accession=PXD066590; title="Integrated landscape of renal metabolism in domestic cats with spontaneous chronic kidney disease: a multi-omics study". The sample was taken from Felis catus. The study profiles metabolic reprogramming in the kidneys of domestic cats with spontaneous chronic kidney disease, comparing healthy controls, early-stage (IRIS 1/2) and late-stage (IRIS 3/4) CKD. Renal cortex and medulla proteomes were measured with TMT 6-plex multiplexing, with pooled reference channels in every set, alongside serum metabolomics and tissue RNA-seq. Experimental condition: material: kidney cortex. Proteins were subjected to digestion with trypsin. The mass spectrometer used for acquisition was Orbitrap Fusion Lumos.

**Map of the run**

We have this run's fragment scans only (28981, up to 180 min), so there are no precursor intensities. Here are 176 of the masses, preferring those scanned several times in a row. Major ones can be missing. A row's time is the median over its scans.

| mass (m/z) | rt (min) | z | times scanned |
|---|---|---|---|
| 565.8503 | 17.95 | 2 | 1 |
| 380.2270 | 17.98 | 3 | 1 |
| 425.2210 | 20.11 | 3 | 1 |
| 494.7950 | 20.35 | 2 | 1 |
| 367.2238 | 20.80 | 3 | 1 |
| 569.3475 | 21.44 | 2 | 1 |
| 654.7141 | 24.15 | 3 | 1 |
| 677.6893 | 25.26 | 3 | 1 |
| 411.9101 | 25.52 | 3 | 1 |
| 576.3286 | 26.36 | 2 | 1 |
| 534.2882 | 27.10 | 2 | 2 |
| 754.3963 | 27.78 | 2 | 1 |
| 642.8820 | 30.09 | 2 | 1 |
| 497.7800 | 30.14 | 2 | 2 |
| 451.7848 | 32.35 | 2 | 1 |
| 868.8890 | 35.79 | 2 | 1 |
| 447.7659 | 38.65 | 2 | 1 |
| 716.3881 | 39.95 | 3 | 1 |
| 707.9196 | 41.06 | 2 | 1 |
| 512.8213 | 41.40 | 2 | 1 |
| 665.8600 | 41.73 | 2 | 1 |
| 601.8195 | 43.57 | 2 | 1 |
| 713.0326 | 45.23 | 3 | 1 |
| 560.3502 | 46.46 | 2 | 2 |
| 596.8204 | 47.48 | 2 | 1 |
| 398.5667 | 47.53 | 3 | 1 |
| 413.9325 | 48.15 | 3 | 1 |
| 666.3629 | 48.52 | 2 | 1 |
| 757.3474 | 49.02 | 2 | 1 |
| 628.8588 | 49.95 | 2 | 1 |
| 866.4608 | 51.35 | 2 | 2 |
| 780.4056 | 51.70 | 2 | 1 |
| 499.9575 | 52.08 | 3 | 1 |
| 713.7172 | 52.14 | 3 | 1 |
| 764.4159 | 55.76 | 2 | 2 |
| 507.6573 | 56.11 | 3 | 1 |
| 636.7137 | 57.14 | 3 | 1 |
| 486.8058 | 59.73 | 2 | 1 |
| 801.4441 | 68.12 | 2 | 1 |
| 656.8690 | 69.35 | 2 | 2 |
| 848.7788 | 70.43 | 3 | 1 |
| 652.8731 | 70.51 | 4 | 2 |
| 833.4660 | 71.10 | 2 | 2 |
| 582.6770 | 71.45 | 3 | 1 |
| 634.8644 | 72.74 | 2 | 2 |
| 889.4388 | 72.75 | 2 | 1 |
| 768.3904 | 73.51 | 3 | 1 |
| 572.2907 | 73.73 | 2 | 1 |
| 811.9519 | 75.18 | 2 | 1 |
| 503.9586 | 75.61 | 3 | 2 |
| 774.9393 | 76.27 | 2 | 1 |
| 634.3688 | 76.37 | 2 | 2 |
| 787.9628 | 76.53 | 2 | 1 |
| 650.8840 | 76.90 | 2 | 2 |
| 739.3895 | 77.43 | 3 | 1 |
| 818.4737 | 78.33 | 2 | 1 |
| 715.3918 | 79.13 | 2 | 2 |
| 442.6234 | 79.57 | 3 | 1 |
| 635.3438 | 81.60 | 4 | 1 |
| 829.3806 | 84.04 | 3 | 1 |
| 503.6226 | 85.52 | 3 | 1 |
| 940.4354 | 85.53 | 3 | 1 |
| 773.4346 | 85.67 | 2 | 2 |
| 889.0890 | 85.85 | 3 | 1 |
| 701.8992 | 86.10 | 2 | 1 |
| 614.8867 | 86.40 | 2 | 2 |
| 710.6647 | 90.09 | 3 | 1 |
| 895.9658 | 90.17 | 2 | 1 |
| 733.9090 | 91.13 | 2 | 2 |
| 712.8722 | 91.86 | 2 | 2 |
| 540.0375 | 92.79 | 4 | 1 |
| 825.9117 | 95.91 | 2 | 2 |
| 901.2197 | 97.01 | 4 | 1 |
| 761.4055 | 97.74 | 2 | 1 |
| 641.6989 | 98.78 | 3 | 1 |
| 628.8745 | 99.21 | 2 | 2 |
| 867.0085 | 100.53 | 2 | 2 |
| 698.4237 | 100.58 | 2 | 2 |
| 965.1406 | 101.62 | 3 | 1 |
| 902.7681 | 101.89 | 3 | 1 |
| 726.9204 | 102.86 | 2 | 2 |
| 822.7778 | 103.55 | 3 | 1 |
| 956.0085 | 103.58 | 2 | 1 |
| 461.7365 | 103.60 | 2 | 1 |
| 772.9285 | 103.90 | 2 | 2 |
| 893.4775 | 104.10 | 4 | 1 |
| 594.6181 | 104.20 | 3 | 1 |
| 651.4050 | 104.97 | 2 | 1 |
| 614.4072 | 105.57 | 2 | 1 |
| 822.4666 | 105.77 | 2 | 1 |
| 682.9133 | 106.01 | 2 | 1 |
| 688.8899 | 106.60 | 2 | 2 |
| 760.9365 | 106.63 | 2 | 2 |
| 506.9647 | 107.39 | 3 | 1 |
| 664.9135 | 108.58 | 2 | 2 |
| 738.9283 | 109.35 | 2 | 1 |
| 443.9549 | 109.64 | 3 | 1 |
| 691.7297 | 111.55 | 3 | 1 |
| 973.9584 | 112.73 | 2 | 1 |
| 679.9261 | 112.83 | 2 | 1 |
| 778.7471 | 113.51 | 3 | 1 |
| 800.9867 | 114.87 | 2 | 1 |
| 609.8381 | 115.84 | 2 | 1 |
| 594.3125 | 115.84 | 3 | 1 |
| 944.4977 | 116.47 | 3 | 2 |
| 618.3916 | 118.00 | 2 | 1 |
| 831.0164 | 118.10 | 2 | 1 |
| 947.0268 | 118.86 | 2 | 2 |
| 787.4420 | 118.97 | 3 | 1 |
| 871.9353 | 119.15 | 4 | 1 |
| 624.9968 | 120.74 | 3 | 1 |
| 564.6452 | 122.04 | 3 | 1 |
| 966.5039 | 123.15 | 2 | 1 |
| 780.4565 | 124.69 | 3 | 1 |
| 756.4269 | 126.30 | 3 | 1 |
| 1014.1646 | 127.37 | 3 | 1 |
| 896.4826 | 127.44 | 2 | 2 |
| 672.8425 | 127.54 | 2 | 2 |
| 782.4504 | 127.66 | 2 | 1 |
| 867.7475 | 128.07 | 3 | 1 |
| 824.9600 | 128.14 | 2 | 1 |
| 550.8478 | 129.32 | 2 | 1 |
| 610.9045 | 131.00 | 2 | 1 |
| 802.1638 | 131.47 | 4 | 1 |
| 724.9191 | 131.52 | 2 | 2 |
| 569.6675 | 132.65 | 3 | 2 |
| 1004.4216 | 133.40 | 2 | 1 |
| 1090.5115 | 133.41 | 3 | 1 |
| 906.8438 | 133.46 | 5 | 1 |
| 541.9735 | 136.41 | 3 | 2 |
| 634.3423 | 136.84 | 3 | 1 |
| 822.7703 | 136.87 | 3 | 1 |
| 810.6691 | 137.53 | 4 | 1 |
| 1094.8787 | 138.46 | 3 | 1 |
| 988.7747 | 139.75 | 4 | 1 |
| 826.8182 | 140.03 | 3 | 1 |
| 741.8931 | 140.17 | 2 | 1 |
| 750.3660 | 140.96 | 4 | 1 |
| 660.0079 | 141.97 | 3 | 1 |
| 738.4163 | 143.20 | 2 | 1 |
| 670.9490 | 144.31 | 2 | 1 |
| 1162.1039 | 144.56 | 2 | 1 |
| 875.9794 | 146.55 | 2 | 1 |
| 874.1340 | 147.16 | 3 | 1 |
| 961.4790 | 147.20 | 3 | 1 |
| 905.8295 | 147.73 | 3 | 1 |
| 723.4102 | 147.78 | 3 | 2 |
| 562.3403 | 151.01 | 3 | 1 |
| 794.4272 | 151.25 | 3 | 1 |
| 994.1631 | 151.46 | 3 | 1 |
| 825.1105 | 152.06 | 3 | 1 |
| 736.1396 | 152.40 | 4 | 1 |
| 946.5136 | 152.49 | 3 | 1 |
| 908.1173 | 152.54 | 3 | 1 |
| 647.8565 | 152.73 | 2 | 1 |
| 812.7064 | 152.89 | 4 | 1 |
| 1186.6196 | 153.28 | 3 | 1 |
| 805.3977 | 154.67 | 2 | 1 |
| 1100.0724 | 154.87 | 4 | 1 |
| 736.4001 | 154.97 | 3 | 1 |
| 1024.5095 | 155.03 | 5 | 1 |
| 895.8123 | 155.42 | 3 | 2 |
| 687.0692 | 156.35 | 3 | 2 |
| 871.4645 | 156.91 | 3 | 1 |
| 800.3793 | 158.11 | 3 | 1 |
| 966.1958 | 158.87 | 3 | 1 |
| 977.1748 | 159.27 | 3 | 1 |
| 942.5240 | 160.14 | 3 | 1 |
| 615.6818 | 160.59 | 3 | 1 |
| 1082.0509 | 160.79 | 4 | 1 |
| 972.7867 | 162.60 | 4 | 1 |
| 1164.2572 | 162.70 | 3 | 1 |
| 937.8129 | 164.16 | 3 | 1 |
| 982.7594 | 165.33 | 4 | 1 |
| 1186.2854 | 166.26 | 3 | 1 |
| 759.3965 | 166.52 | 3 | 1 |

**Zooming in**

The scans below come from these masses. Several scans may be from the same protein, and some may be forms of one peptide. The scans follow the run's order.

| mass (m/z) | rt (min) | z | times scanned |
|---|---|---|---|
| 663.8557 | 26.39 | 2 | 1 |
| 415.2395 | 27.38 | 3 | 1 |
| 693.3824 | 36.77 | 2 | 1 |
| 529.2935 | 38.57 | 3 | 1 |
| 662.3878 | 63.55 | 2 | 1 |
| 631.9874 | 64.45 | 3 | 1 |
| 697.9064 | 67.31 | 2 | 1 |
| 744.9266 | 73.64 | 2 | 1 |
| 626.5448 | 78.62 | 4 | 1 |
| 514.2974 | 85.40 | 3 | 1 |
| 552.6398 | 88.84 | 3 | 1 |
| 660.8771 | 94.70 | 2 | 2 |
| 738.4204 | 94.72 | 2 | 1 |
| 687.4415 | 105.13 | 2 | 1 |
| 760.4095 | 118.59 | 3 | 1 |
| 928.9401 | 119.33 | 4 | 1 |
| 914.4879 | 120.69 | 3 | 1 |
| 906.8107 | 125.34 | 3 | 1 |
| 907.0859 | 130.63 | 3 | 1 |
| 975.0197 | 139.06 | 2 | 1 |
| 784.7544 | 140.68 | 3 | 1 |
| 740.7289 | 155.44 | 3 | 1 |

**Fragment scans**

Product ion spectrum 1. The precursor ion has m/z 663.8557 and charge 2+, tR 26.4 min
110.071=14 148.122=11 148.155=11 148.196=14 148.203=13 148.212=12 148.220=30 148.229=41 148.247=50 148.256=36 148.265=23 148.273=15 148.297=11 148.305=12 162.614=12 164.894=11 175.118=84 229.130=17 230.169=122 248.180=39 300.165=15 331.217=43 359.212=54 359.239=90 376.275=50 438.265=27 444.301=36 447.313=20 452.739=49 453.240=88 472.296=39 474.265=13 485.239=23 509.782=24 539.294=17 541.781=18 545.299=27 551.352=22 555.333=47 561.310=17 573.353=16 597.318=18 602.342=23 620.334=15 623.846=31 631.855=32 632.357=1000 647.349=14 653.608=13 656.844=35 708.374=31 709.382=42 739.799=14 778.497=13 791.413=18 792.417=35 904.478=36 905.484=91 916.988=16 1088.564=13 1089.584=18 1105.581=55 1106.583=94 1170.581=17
Putative peptide: (tmt)-ELM(ox)PHDLAR - 0.90
Matched peaks: 230.169 [whole tag], 359.239 [y3], 175.118 [y1], 359.212 [b1], 555.333 [b3-CH4SO], 331.217 [a1], 472.296 [b2], 444.301 [a2], 631.855 [parent-CH4SO++], 708.374 [y6], 791.413 [y7-CH4SO], 229.130 [y2-NH3], 110.071 [H immonium], 474.265 [y4]

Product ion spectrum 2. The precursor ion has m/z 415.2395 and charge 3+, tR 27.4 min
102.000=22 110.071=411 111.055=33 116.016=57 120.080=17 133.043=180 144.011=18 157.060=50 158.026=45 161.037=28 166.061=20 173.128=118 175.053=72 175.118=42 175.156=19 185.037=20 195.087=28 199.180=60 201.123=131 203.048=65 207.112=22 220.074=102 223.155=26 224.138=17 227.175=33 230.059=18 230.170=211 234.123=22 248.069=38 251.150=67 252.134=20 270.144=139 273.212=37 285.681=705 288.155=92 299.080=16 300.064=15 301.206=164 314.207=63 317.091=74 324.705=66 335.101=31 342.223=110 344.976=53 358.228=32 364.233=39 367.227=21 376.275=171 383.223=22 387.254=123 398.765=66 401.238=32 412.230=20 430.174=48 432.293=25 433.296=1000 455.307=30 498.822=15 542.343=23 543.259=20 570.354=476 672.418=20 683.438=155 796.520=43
Putative peptide: C(cam)SSILLHGK(tmt) - 0.99
Matched peaks: 433.296 [y2], 285.681 [y3++], 570.354 [y3], 110.071 [H immonium], 230.170 [whole tag], 133.043 [a1], 376.275 [y1], 683.438 [y4], 270.144 [internal SSI-H2O], 201.123 [internal SI], 173.128 [internal SI-CO], 342.223 [y4++], 220.074 [a2], 288.155 [internal SSI], 317.091 [b3-H2O], 251.150 [internal LH], 398.765 [y5++], 314.207 [internal SIL], 199.180 [internal IL-CO], 430.174 [b4-H2O], 796.520 [y5], 364.233 [internal LLH], 248.069 [b2], 227.175 [internal IL], 401.238 [internal SSIL], 335.101 [b3], 455.307 [y6++], 195.087 [internal HG], 223.155 [internal LH-CO], 542.343 [y8++], 543.259 [b5-H2O], 230.059 [b2-H2O], 498.822 [y7++]

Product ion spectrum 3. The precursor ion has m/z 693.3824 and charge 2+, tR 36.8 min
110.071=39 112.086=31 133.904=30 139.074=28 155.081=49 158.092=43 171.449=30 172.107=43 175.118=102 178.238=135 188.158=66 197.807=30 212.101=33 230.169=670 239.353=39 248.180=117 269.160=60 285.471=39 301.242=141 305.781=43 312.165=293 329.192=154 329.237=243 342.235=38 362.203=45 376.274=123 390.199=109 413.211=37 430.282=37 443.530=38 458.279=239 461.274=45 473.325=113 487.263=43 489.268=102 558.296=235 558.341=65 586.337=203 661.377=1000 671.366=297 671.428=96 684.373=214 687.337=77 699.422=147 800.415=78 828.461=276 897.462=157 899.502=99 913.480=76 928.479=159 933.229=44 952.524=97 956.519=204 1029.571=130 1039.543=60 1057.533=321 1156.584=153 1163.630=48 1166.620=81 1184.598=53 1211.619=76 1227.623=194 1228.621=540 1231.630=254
Putative peptide: (tmt)-VEQIEAGTPGR - 0.99
Matched peaks: 230.169 [whole tag], 312.165 [y3-NH3], 828.461 [b5], 329.237 [b1], 458.279 [b2], 558.296 [y6], 684.373 [parent-H2O++], 956.519 [b7], 586.337 [b3], 928.479 [y9], 329.192 [y3], 699.422 [b4], 301.242 [a1], 175.118 [y1], 899.502 [b6], 671.428 [a4], 800.415 [y8], 687.337 [y7], 558.341 [a3], 487.263 [y5], 158.092 [y1-NH3], 430.282 [a2], 413.211 [y4-NH3], 112.086 [R-NH3 immonium]

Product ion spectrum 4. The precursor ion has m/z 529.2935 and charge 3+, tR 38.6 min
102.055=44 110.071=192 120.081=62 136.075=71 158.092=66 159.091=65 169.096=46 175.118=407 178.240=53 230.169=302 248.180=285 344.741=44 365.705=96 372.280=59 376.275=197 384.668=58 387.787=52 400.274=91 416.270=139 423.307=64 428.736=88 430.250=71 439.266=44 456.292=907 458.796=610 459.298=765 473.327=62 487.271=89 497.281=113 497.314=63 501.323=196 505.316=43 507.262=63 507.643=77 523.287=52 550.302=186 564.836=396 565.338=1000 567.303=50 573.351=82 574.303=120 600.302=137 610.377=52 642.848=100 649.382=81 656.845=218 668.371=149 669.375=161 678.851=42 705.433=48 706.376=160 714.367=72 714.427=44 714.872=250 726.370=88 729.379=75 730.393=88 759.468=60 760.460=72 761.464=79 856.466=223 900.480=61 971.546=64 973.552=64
Putative peptide: (tmt)-QESRPGEWLVR - 0.99
Matched peaks: 175.118 [y1], 230.169 [whole tag], 856.466 [y7], 656.845 [b9++], 550.302 [y9++], 706.376 [b10++], 600.302 [b8++], 574.303 [b3], 365.705 [b4++], 487.271 [b2], 428.736 [y7++], 573.351 [y4], 158.092 [y1-NH3], 159.091 [W immonium], 507.262 [b7++], 523.287 [parent-H2O+++], 102.055 [E immonium]

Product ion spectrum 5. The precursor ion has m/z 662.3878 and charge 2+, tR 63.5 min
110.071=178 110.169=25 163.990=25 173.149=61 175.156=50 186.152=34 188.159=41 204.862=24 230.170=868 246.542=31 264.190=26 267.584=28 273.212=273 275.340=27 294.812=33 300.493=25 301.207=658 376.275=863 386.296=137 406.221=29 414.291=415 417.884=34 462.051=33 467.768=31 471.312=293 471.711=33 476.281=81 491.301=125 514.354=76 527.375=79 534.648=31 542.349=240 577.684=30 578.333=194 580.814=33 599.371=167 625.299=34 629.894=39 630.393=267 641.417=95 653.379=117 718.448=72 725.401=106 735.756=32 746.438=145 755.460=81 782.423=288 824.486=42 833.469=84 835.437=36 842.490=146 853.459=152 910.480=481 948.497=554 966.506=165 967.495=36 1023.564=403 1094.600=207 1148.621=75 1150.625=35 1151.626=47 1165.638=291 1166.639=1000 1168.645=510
Putative peptide: (tmt)-ALGAGFSDK(tmt) - 0.99
Matched peaks: 230.170 [whole tag], 376.275 [y1], 301.207 [b1], 948.497 [b8], 910.480 [y7], 414.291 [b2], 1023.564 [y8], 471.312 [b3], 782.423 [y5], 273.212 [a1], 542.349 [b4], 578.333 [y3], 599.371 [b5], 853.459 [y6], 746.438 [b6], 386.296 [a2], 491.301 [y2], 653.379 [parent-H2O++], 725.401 [y4], 833.469 [b7], 514.354 [a4], 718.448 [a6]

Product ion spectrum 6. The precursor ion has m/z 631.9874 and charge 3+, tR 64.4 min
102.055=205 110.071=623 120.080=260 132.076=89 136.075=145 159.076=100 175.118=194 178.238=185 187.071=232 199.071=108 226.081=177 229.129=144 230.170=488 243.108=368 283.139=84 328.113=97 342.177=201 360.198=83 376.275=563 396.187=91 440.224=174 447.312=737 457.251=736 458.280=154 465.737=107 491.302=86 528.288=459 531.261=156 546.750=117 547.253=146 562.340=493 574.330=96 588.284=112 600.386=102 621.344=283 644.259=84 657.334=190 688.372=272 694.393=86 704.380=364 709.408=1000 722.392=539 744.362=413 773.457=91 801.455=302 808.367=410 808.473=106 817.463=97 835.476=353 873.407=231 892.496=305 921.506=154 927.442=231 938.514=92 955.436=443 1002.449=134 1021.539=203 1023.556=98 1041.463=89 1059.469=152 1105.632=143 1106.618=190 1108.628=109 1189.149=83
Putative peptide: (tmt)-VEYTLGEESEAPGQR - 0.99
Matched peaks: 457.251 [y4], 722.392 [b4], 230.170 [whole tag], 528.288 [y5], 744.362 [y7], 704.380 [b4-H2O], 835.476 [b5], 892.496 [b6], 621.344 [b3], 873.407 [y8], 102.055 [E immonium], 1021.539 [b7], 175.118 [y1], 657.334 [y6], 440.224 [y4-NH3], 458.280 [b2], 1059.469 [y10], 136.075 [Y immonium], 229.129 [y4++], 1002.449 [y9], 817.463 [b5-H2O], 1041.463 [y10-H2O], 694.393 [a4], 283.139 [internal PGQ], 360.198 [y3]

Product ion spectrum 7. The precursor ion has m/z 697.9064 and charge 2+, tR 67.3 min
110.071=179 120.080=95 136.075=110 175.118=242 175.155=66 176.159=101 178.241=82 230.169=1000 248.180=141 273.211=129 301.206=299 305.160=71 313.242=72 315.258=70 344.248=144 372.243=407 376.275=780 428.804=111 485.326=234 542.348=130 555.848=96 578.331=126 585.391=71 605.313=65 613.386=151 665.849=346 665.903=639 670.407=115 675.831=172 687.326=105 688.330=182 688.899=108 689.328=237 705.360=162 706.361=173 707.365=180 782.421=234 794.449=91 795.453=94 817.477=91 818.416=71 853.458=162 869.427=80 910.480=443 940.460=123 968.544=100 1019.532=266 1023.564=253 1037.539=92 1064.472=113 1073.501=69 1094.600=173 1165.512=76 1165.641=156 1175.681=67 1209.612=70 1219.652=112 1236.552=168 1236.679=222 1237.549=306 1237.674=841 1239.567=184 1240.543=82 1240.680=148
Relative to scan 5, this peptide measures about 71.04 Da heavier. Recurring here: that scan's b1, y1, y3, y5, y6, y7 and y8. Moved by the same mass: scan 5's b2 to 485.326 (b3 here), b3 to 542.348 (b4 here), b4 to 613.386 (b5 here), b5 to 670.407 (b6 here), b6 to 817.477 (b7 here).
Putative peptide: (tmt)-AALGAGFSDK(tmt) - 0.99
Matched peaks: 230.169 [whole tag], 376.275 [y1], 910.480 [y7], 372.243 [b2], 301.206 [b1], 1019.532 [b9], 1023.564 [y8], 485.326 [b3], 782.421 [y5], 1094.600 [y9], 853.458 [y6], 613.386 [b5], 344.248 [a2], 542.348 [b4], 273.211 [a1], 578.331 [y3], 670.407 [b6], 688.899 [parent-H2O++], 120.080 [F immonium], 817.477 [b7], 585.391 [a5]

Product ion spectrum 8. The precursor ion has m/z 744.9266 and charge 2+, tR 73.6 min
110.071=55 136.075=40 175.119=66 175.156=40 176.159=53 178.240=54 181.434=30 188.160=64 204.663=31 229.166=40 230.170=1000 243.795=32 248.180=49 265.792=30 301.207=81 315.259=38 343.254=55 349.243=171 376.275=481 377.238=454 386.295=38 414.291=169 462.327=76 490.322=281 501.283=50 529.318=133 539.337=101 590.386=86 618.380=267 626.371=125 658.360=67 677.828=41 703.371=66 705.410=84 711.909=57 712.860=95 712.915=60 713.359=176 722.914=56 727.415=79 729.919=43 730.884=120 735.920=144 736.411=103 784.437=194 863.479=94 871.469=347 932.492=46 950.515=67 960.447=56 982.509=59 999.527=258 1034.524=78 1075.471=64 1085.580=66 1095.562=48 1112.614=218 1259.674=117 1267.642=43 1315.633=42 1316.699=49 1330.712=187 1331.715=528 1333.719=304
Putative peptide: (tmt)-FLQSGTSYK(tmt) - 0.99
Matched peaks: 230.170 [whole tag], 376.275 [y1], 377.238 [b1], 871.469 [y6], 490.322 [b2], 618.380 [b3], 999.527 [y7], 1112.614 [y8], 784.437 [y5], 349.243 [a1], 735.920 [parent-H2O++], 626.371 [y3], 736.411 [parent-NH3++], 539.337 [y2], 863.479 [b6], 590.386 [a3], 705.410 [b4], 727.415 [y4], 462.327 [a2], 950.515 [b7], 982.509 [y7-NH3], 1095.562 [b8-H2O], 136.075 [Y immonium]

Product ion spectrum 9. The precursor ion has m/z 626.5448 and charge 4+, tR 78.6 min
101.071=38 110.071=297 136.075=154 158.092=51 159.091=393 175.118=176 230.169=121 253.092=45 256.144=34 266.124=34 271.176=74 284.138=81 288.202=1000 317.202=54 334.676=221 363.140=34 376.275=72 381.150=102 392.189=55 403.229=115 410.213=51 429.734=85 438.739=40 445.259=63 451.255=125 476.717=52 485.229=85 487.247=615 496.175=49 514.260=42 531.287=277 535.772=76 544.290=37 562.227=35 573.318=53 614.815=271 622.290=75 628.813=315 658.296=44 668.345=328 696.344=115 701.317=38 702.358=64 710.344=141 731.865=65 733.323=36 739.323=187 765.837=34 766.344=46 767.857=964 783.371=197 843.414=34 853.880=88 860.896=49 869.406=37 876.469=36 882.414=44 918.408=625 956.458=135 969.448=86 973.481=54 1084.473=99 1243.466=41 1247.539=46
Putative peptide: (tmt)-SQQERDPWYDWDHQDLR - 0.99
Matched peaks: 288.202 [y2], 767.857 [b10++], 918.408 [b12++], 487.247 [b6++], 159.091 [W immonium], 668.345 [y5], 628.813 [b8++], 110.071 [H immonium], 531.287 [y4], 334.676 [y5++], 783.371 [y6], 739.323 [b15+++], 175.118 [y1], 136.075 [Y immonium], 710.344 [b9++], 956.458 [b6-NH3], 230.169 [whole tag], 403.229 [y3], 381.150 [internal DHQ], 1084.473 [y8], 969.448 [y7], 485.229 [y7++], 429.734 [b5++], 284.138 [internal PW], 535.772 [b7++], 622.290 [parent-NH3++++], 271.176 [y2-NH3], 702.358 [b4], 445.259 [b2], 392.189 [y6++], 973.481 [b6], 317.202 [b1], 573.318 [b3], 476.717 [y7-NH3++], 158.092 [y1-NH3], 860.896 [b11++], 496.175 [internal DHQD], 766.344 [y6-NH3], 1247.539 [y9], 253.092 [internal DH], 658.296 [b13+++], 514.260 [y4-NH3], 101.071 [Q immonium], 562.227 [internal DPWY], 765.837 [y11++], 256.144 [internal PW-CO], 266.124 [internal HQ]

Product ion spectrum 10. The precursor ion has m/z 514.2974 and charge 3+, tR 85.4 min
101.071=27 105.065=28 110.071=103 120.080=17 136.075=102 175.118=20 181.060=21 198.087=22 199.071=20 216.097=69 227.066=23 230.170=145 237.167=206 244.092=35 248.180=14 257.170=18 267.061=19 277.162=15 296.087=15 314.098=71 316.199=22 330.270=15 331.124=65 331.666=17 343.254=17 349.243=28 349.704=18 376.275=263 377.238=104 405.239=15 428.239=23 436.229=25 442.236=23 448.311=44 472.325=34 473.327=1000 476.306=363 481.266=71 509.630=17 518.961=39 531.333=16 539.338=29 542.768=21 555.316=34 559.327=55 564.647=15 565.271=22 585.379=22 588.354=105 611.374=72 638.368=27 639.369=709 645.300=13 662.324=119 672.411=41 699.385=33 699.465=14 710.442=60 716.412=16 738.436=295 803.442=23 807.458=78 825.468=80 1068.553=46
Putative peptide: (tmt)-FVYVSQDPK(tmt) - 0.99
Matched peaks: 473.327 [y2], 639.369 [b3], 476.306 [b2], 738.436 [b4], 376.275 [y1], 237.167 [y2++], 230.170 [whole tag], 588.354 [y3], 377.238 [b1], 136.075 [Y immonium], 825.468 [b5], 807.458 [b5-H2O], 611.374 [a3], 216.097 [internal SQ], 331.124 [internal SQD], 710.442 [a4], 1068.553 [b7], 448.311 [a2], 244.092 [internal QD], 699.385 [y4-NH3], 349.243 [a1], 101.071 [Q immonium], 803.442 [y5], 198.087 [internal SQ-H2O], 349.704 [y4-H2O++], 120.080 [F immonium], 716.412 [y4]

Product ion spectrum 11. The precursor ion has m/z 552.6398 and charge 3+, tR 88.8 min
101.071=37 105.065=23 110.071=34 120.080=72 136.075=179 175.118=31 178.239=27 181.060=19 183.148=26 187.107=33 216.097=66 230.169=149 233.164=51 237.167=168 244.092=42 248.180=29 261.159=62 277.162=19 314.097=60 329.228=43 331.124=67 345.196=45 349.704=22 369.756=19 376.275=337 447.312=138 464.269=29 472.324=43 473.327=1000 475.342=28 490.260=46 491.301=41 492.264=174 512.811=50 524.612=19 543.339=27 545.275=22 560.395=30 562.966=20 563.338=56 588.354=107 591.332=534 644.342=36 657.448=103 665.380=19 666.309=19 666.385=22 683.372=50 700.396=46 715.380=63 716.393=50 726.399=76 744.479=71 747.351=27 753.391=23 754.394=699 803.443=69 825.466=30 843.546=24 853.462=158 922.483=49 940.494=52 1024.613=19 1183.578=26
Against scan 10, the neutral mass is about 115.03 Da heavier. The peaks in common include scan 10's y1, y2, y2++, y3 and y5. Shifted by that mass: that scan's b1 to 492.264 (b2 here), b2 to 591.332 (b3 here), b3 to 754.394 (b4 here), b4 to 853.462 (b5 here), b5 to 940.494 (b6 here).
Putative peptide: (tmt)-DFVYVSQDPK(tmt) - 0.99
Matched peaks: 473.327 [y2], 754.394 [b4], 591.332 [b3], 376.275 [y1], 136.075 [Y immonium], 492.264 [b2], 237.167 [y2++], 853.462 [b5], 230.169 [whole tag], 588.354 [y3], 726.399 [a4], 120.080 [F immonium], 803.443 [y5], 331.124 [internal SQD], 216.097 [internal SQ], 563.338 [a3], 940.494 [b6], 922.483 [b6-H2O], 345.196 [b1], 244.092 [internal QD], 101.071 [Q immonium], 187.107 [internal VS], 825.466 [a5], 464.269 [a2], 1183.578 [b8], 349.704 [y4-H2O++]

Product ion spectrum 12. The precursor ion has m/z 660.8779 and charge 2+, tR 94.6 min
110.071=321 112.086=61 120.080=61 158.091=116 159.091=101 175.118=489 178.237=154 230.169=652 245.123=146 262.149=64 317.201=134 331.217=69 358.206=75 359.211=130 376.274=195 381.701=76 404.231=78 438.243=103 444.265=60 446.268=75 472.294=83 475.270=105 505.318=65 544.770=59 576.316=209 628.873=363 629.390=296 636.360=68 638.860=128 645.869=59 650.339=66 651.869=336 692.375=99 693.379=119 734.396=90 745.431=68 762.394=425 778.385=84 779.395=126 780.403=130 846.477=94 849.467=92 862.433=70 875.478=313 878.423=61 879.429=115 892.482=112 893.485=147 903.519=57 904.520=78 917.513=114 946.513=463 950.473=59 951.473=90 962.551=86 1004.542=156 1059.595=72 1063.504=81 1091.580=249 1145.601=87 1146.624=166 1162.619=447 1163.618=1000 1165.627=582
Putative peptide: (tmt)-SSATWLALSR - 0.99
Matched peaks: 230.169 [whole tag], 175.118 [y1], 946.513 [b7], 762.394 [b5], 651.869 [parent-H2O++], 875.478 [b6], 576.316 [b4], 1146.624 [b9], 1004.542 [y9], 245.123 [y2-NH3], 317.201 [b1], 158.091 [y1-NH3], 917.513 [y8], 475.270 [b3], 159.091 [W immonium], 846.477 [y7], 734.396 [a5], 404.231 [b2], 358.206 [y3-NH3], 446.268 [y4], 1059.595 [b8], 745.431 [y6], 262.149 [y2], 112.086 [R-NH3 immonium]
Likely also present: (tmt)-FTGDGATAHLETGGFIR, 3+, precursor 660.34. Ions: 778.385 [b6], 779.395 [y7], 879.429 [b7], 892.482 [y8], 950.473 [b8]

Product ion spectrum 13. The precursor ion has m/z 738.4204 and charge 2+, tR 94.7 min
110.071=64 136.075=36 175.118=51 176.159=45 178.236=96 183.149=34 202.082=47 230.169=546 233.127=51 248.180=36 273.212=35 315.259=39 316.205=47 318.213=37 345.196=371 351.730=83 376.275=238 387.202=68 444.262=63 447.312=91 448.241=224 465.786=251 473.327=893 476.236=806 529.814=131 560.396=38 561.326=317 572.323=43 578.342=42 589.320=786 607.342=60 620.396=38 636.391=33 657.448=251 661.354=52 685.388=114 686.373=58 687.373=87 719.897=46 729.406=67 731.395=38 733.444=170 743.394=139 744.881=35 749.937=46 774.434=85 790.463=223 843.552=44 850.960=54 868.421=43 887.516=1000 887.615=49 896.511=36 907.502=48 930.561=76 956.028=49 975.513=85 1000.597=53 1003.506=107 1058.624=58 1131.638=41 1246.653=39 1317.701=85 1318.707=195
Putative peptide: (tmt)-DMLPGPYPK(tmt) - 0.99
Matched peaks: 887.516 [y6], 473.327 [y2], 476.236 [b2], 589.320 [b3], 230.169 [whole tag], 345.196 [b1], 561.326 [a3], 376.275 [y1], 448.241 [a2], 790.463 [y5], 733.444 [y4], 743.394 [b5], 1003.506 [b7], 975.513 [a7], 729.406 [parent-H2O++], 444.262 [y6++], 686.373 [b4], 1000.597 [y7], 1131.638 [y8], 136.075 [Y immonium], 636.391 [y3]

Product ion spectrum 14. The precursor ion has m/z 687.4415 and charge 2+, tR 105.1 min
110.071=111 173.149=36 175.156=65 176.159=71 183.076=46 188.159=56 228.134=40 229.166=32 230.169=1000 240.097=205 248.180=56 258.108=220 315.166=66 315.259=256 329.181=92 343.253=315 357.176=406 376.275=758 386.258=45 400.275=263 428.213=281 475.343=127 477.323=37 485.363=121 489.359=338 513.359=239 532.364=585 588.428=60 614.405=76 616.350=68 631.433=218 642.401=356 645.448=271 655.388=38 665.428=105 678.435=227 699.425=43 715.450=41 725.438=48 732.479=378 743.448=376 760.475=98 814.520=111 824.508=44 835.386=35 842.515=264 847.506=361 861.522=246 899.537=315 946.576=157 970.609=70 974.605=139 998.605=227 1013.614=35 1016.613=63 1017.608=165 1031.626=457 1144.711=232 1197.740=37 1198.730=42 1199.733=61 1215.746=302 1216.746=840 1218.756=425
Putative peptide: (tmt)-LGLETVGVK(tmt) - 0.99
Matched peaks: 230.169 [whole tag], 376.275 [y1], 532.364 [y3], 1031.626 [y8], 732.479 [y5], 743.448 [b5], 642.401 [b4], 343.253 [b1], 899.537 [b7], 842.515 [b6], 400.275 [b2], 315.259 [a1], 861.522 [y6], 513.359 [b3], 678.435 [parent-H2O++], 998.605 [b8], 631.433 [y4], 974.605 [y7], 475.343 [y2], 485.363 [a3], 814.520 [a6], 614.405 [y4-NH3], 970.609 [a8], 725.438 [b5-H2O], 824.508 [b6-H2O], 715.450 [y5-NH3], 1013.614 [y8-H2O]

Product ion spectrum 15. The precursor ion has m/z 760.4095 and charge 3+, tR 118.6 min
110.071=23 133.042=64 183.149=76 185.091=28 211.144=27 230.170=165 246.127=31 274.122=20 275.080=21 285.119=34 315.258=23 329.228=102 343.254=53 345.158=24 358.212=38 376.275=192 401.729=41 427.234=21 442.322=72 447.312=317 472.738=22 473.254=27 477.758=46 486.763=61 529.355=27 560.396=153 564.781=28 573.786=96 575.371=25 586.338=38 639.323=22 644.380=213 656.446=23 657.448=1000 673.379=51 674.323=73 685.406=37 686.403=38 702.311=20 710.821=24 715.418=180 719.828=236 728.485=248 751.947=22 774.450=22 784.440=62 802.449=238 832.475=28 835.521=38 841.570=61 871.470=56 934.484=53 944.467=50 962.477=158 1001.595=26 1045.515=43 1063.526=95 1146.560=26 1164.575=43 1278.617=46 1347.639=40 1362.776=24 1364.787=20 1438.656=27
Putative peptide: no confident match

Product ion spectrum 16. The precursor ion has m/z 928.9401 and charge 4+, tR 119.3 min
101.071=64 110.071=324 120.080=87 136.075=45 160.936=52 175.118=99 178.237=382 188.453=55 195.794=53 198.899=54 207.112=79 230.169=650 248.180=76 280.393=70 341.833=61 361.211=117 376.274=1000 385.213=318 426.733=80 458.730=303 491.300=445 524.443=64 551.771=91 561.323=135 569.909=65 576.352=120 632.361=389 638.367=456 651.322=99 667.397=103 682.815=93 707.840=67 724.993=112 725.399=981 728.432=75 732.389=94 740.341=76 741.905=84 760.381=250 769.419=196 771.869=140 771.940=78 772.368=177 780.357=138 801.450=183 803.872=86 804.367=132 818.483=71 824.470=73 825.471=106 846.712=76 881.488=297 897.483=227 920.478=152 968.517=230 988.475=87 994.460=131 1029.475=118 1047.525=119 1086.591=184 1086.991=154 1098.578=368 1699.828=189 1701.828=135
Putative peptide: (tmt)-MTVAHM(ox)WFDNQIHEADTTENQSGVSFDK(tmt) - 0.99
Matched peaks: 376.274 [y1], 725.399 [y4], 230.169 [whole tag], 638.367 [y3], 491.300 [y2], 632.361 [b4], 110.071 [H immonium], 385.213 [b5++], 458.730 [b6++], 881.488 [y6], 968.517 [y7], 769.419 [b5], 561.323 [b3], 804.367 [b11++ 13C], 361.211 [b1], 682.815 [b9++], 551.771 [b7++], 120.080 [F immonium], 803.872 [b11++], 824.470 [y5], 101.071 [Q immonium]

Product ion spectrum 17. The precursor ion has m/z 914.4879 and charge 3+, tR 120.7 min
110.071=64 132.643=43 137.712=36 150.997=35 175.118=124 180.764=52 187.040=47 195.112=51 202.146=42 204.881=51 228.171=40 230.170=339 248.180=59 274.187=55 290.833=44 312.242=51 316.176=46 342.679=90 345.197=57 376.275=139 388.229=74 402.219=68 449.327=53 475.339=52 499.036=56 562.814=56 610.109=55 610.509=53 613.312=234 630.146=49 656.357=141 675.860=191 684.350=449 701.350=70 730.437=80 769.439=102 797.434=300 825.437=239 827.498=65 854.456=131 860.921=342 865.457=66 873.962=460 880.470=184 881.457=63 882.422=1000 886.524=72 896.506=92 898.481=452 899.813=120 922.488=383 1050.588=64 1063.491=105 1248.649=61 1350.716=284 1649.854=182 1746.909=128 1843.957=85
Putative peptide: (tmt)-DGPNALTPPPTTPEWVK(tmt)FC(cam)R - 0.99
Matched peaks: 873.962 [y12++], 898.481 [b7], 684.350 [b5], 922.488 [y13++], 230.170 [whole tag], 797.434 [b6], 1350.716 [y8], 825.437 [y11++], 613.312 [b4], 675.860 [y8++], 880.470 [b7-H2O], 1649.854 [y11], 656.357 [a5], 1746.909 [y12], 175.118 [y1], 769.439 [a6], 1843.957 [y13], 402.219 [b2], 881.457 [b7-NH3], 345.197 [b1], 562.814 [y6++], 195.112 [internal PP]

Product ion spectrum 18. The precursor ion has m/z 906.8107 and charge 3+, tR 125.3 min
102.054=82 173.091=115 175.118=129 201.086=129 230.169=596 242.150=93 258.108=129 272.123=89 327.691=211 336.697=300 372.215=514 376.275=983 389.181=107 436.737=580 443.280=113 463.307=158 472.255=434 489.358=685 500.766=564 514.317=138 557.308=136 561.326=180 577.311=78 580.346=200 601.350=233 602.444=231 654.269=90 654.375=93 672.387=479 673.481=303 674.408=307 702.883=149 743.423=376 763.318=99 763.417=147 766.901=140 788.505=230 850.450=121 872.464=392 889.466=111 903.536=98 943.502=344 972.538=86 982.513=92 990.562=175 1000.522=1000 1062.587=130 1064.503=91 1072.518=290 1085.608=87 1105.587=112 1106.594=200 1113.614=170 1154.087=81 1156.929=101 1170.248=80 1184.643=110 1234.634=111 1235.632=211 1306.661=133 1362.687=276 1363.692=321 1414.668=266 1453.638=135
Putative peptide: unknown

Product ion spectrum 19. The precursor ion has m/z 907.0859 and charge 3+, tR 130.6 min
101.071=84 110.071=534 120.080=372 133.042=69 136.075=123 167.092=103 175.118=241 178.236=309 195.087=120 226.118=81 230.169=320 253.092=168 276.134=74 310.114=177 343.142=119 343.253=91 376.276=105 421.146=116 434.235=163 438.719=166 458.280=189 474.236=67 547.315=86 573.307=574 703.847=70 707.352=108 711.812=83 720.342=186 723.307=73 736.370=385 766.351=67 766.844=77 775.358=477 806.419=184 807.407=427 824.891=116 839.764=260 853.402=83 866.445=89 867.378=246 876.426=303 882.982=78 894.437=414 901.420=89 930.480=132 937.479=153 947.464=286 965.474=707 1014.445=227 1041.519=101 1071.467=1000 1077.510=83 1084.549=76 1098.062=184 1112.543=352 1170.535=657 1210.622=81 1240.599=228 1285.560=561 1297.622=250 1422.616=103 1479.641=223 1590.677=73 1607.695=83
Putative peptide: (tmt)-LDDYASAFQGHDVGFC(cam)C(cam)LGTTR - 0.99
Matched peaks: 1071.467 [y9], 965.474 [b7], 1170.535 [y10], 573.307 [b3], 1285.560 [y11], 110.071 [H immonium], 775.358 [b12++], 807.407 [b5], 894.437 [b6], 736.370 [b4], 120.080 [F immonium], 1112.543 [b8], 230.169 [whole tag], 876.426 [b6-H2O], 947.464 [b7-H2O], 1297.622 [b10], 867.378 [y7], 175.118 [y1], 1240.599 [b9], 1014.445 [y8], 1479.641 [y13], 458.280 [b2], 310.114 [internal GHD], 253.092 [internal HD], 434.235 [y4], 937.479 [a7], 136.075 [Y immonium], 195.087 [internal GH], 824.891 [b13++], 707.352 [y6], 1422.616 [y12], 167.092 [internal GH-CO], 343.253 [b1], 866.445 [a6], 547.315 [y5], 101.071 [Q immonium], 853.402 [b14++], 711.812 [y12++], 1607.695 [y14], 766.844 [b12-NH3++], 1084.549 [a8], 276.134 [internal FQ], 1590.677 [y14-NH3], 133.042 [C(cam) immonium], 766.351 [b12-H2O++]

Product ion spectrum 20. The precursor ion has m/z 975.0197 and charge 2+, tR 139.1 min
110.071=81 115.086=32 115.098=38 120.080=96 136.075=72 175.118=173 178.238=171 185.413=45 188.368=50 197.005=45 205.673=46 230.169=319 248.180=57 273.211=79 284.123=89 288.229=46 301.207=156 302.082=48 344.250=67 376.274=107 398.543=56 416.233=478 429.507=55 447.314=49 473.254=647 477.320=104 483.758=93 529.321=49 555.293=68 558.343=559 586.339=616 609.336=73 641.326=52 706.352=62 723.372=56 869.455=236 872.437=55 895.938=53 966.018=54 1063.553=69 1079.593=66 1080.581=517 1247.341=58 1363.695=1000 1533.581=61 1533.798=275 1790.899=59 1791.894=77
Putative peptide: (tmt)-ADGIPGEPLFNYASIR - 0.99
Matched peaks: 1363.695 [y12], 473.254 [b3], 586.339 [b4], 558.343 [a4], 1080.581 [y9], 416.233 [b2], 230.169 [whole tag], 1533.798 [y14], 869.455 [b7], 175.118 [y1], 301.207 [b1], 120.080 [F immonium], 483.758 [y8-NH3++], 284.123 [internal PGE], 273.211 [a1], 609.336 [y5], 136.075 [Y immonium], 1063.553 [y9-NH3], 1079.593 [b9], 706.352 [y6-NH3], 723.372 [y6], 966.018 [parent-H2O++], 641.326 [internal PGEPLF]

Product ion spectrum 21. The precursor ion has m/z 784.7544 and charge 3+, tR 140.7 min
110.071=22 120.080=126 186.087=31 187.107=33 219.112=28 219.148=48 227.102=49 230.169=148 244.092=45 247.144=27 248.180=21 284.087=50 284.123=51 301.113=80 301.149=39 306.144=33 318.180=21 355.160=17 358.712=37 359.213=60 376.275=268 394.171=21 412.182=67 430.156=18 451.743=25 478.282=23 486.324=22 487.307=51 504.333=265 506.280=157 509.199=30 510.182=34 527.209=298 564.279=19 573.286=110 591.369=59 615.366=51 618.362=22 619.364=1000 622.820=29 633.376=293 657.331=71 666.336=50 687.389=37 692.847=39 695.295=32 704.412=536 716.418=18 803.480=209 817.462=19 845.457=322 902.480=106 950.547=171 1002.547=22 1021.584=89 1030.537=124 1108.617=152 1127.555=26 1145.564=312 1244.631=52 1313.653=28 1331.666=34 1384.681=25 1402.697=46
Putative peptide: (tmt)-EFLPEGQDVSAFVAEQK(tmt) - 0.99
Matched peaks: 619.364 [b3], 704.412 [y4], 845.457 [b5], 1145.564 [b8], 527.209 [internal PEGQD], 633.376 [y3], 376.275 [y1], 504.333 [y2], 803.480 [y5], 950.547 [y6], 506.280 [b2], 1108.617 [y8], 230.169 [whole tag], 120.080 [F immonium], 1030.537 [b7], 902.480 [b6], 1021.584 [y7], 301.113 [internal GQD], 412.182 [internal PEGQ], 359.213 [b1], 591.369 [a3], 1244.631 [b9], 487.307 [y2-NH3], 615.366 [y3-H2O], 284.123 [internal PEG], 227.102 [internal PE], 219.148 [internal FV-CO], 1402.697 [b11], 244.092 [internal QD], 687.389 [y4-NH3], 1331.666 [b10], 306.144 [internal SAF], 187.107 [internal VS], 186.087 [internal GQ], 219.112 [internal AF], 1313.653 [b10-H2O], 247.144 [internal FV], 1127.555 [b8-H2O], 1384.681 [b11-H2O], 478.282 [a2], 486.324 [y2-H2O], 1002.547 [a7], 318.180 [internal AFV], 817.462 [a5], 716.418 [b4], 430.156 [internal EGQD]

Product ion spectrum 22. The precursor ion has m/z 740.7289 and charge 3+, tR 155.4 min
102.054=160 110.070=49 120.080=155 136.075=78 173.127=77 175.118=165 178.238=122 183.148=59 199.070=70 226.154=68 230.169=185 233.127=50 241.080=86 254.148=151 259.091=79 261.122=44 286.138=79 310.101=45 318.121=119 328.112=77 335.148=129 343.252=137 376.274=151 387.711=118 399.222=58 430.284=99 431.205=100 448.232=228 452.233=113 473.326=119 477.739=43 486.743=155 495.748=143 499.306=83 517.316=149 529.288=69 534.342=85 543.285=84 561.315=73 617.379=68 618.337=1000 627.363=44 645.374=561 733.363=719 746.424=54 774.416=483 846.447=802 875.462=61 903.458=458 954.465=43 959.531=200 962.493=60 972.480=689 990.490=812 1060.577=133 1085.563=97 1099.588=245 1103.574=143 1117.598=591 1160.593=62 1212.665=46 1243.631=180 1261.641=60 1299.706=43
Putative peptide: (tmt)-LSSQEESIGTLLDGIIC(cam)R - 0.99
Matched peaks: 618.337 [y5], 990.490 [b7], 846.447 [y7], 733.363 [y6], 972.480 [b7-H2O], 1117.598 [y10], 645.374 [b4], 774.416 [b5], 903.458 [b6], 1099.588 [y10-H2O], 448.232 [y3], 959.531 [y8], 230.169 [whole tag], 1243.631 [b10-H2O], 175.118 [y1], 102.054 [E immonium], 517.316 [b3], 1103.574 [b8], 343.252 [b1], 1060.577 [y9], 335.148 [y2], 318.121 [y2-NH3], 431.205 [y3-NH3], 430.284 [b2], 1085.563 [b8-H2O], 241.080 [internal EE-H2O], 499.306 [b3-H2O], 286.138 [internal LDG], 259.091 [internal EE], 561.315 [y4], 617.379 [a4], 1160.593 [b9], 875.462 [a6], 962.493 [a7], 1261.641 [b10], 399.222 [internal LLDG], 746.424 [a5], 1212.665 [y11-H2O], 627.363 [b4-H2O], 1299.706 [y12-H2O]

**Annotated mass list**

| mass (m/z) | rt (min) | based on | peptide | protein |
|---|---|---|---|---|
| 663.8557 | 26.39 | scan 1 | (tmt)-ELM(ox)PHDLAR | HADHB |
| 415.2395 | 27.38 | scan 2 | C(cam)SSILLHGK(tmt) | ATP1A1 |
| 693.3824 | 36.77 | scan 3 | (tmt)-VEQIEAGTPGR | TXNRD1 |
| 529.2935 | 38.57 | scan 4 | (tmt)-QESRPGEWLVR | HTATIP2 |
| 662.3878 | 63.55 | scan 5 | (tmt)-ALGAGFSDK(tmt) | HADHB |
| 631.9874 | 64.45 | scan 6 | (tmt)-VEYTLGEESEAPGQR | EIF4G1 |
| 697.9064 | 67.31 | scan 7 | (tmt)-AALGAGFSDK(tmt) | HADHB |
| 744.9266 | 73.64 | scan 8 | (tmt)-FLQSGTSYK(tmt) | HADHB |
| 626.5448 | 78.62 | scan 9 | (tmt)-SQQERDPWYDWDHQDLR | NMRK1 |
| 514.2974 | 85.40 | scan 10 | (tmt)-FVYVSQDPK(tmt) | HADHB |
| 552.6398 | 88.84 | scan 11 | (tmt)-DFVYVSQDPK(tmt) | HADHB |
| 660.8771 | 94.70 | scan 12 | (tmt)-SSATWLALSR | ATP1A1 |
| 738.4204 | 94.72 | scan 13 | (tmt)-DMLPGPYPK(tmt) | NMRK1 |
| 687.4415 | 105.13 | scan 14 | (tmt)-LGLETVGVK(tmt) | TXNRD1 |
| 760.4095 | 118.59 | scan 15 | unknown | - |
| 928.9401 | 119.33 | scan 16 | (tmt)-MTVAHM(ox)WFDNQIHEADTTENQSGVSFDK(tmt) | ATP1A1 |
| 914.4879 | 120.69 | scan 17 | (tmt)-DGPNALTPPPTTPEWVK(tmt)FC(cam)R | ATP1A1 |
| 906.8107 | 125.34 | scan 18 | unknown | - |
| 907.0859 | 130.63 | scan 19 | (tmt)-LDDYASAFQGHDVGFC(cam)C(cam)LGTTR | HTATIP2 |
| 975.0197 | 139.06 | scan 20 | (tmt)-ADGIPGEPLFNYASIR | EOGT |
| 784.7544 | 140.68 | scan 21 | (tmt)-EFLPEGQDVSAFVAEQK(tmt) | EIF4G1 |
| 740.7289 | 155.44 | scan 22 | (tmt)-LSSQEESIGTLLDGIIC(cam)R | TPRKB |

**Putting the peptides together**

- Scans 1, 5, 7, 8, 10 and 11: 6 peptides of Trifunctional enzyme subunit beta, mitochondrial (HADHB, A0ABI7XL76). These scans cover residues 99-116, 154-163 and 374-383 of its 509 residues.
- Scans 2, 12, 16 and 17: 4 peptides of Sodium/potassium-transporting ATPase subunit alpha (ATP1A1, A0ABI8A2Q4). These scans cover residues 105-124, 416-453 and 548-556 of its 1075 residues.
- Scans 3 and 14: 2 peptides of Thioredoxin reductase 1, cytoplasmic (TXNRD1, A0ABI7XWG7). These scans cover residues 421-431 and 465-473 of its 662 residues.
- Scans 4 and 19: 2 peptides of Protein HTATIP2 (HTATIP2, A0ABI7Z7N9). These scans cover residues 125-146 and 225-235 of its 292 residues.
- Scans 6 and 21: 2 peptides of Eukaryotic translation initiation factor 4 gamma 1 (EIF4G1, A0ABI7YJP0). These scans cover residues 1415-1446 of its 1610 residues.
- Scans 9 and 13: 2 peptides of Complex I-ASHI (NMRK1, A0ABI7YWV1). These scans cover residues 80-88 and 127-143 of its 231 residues.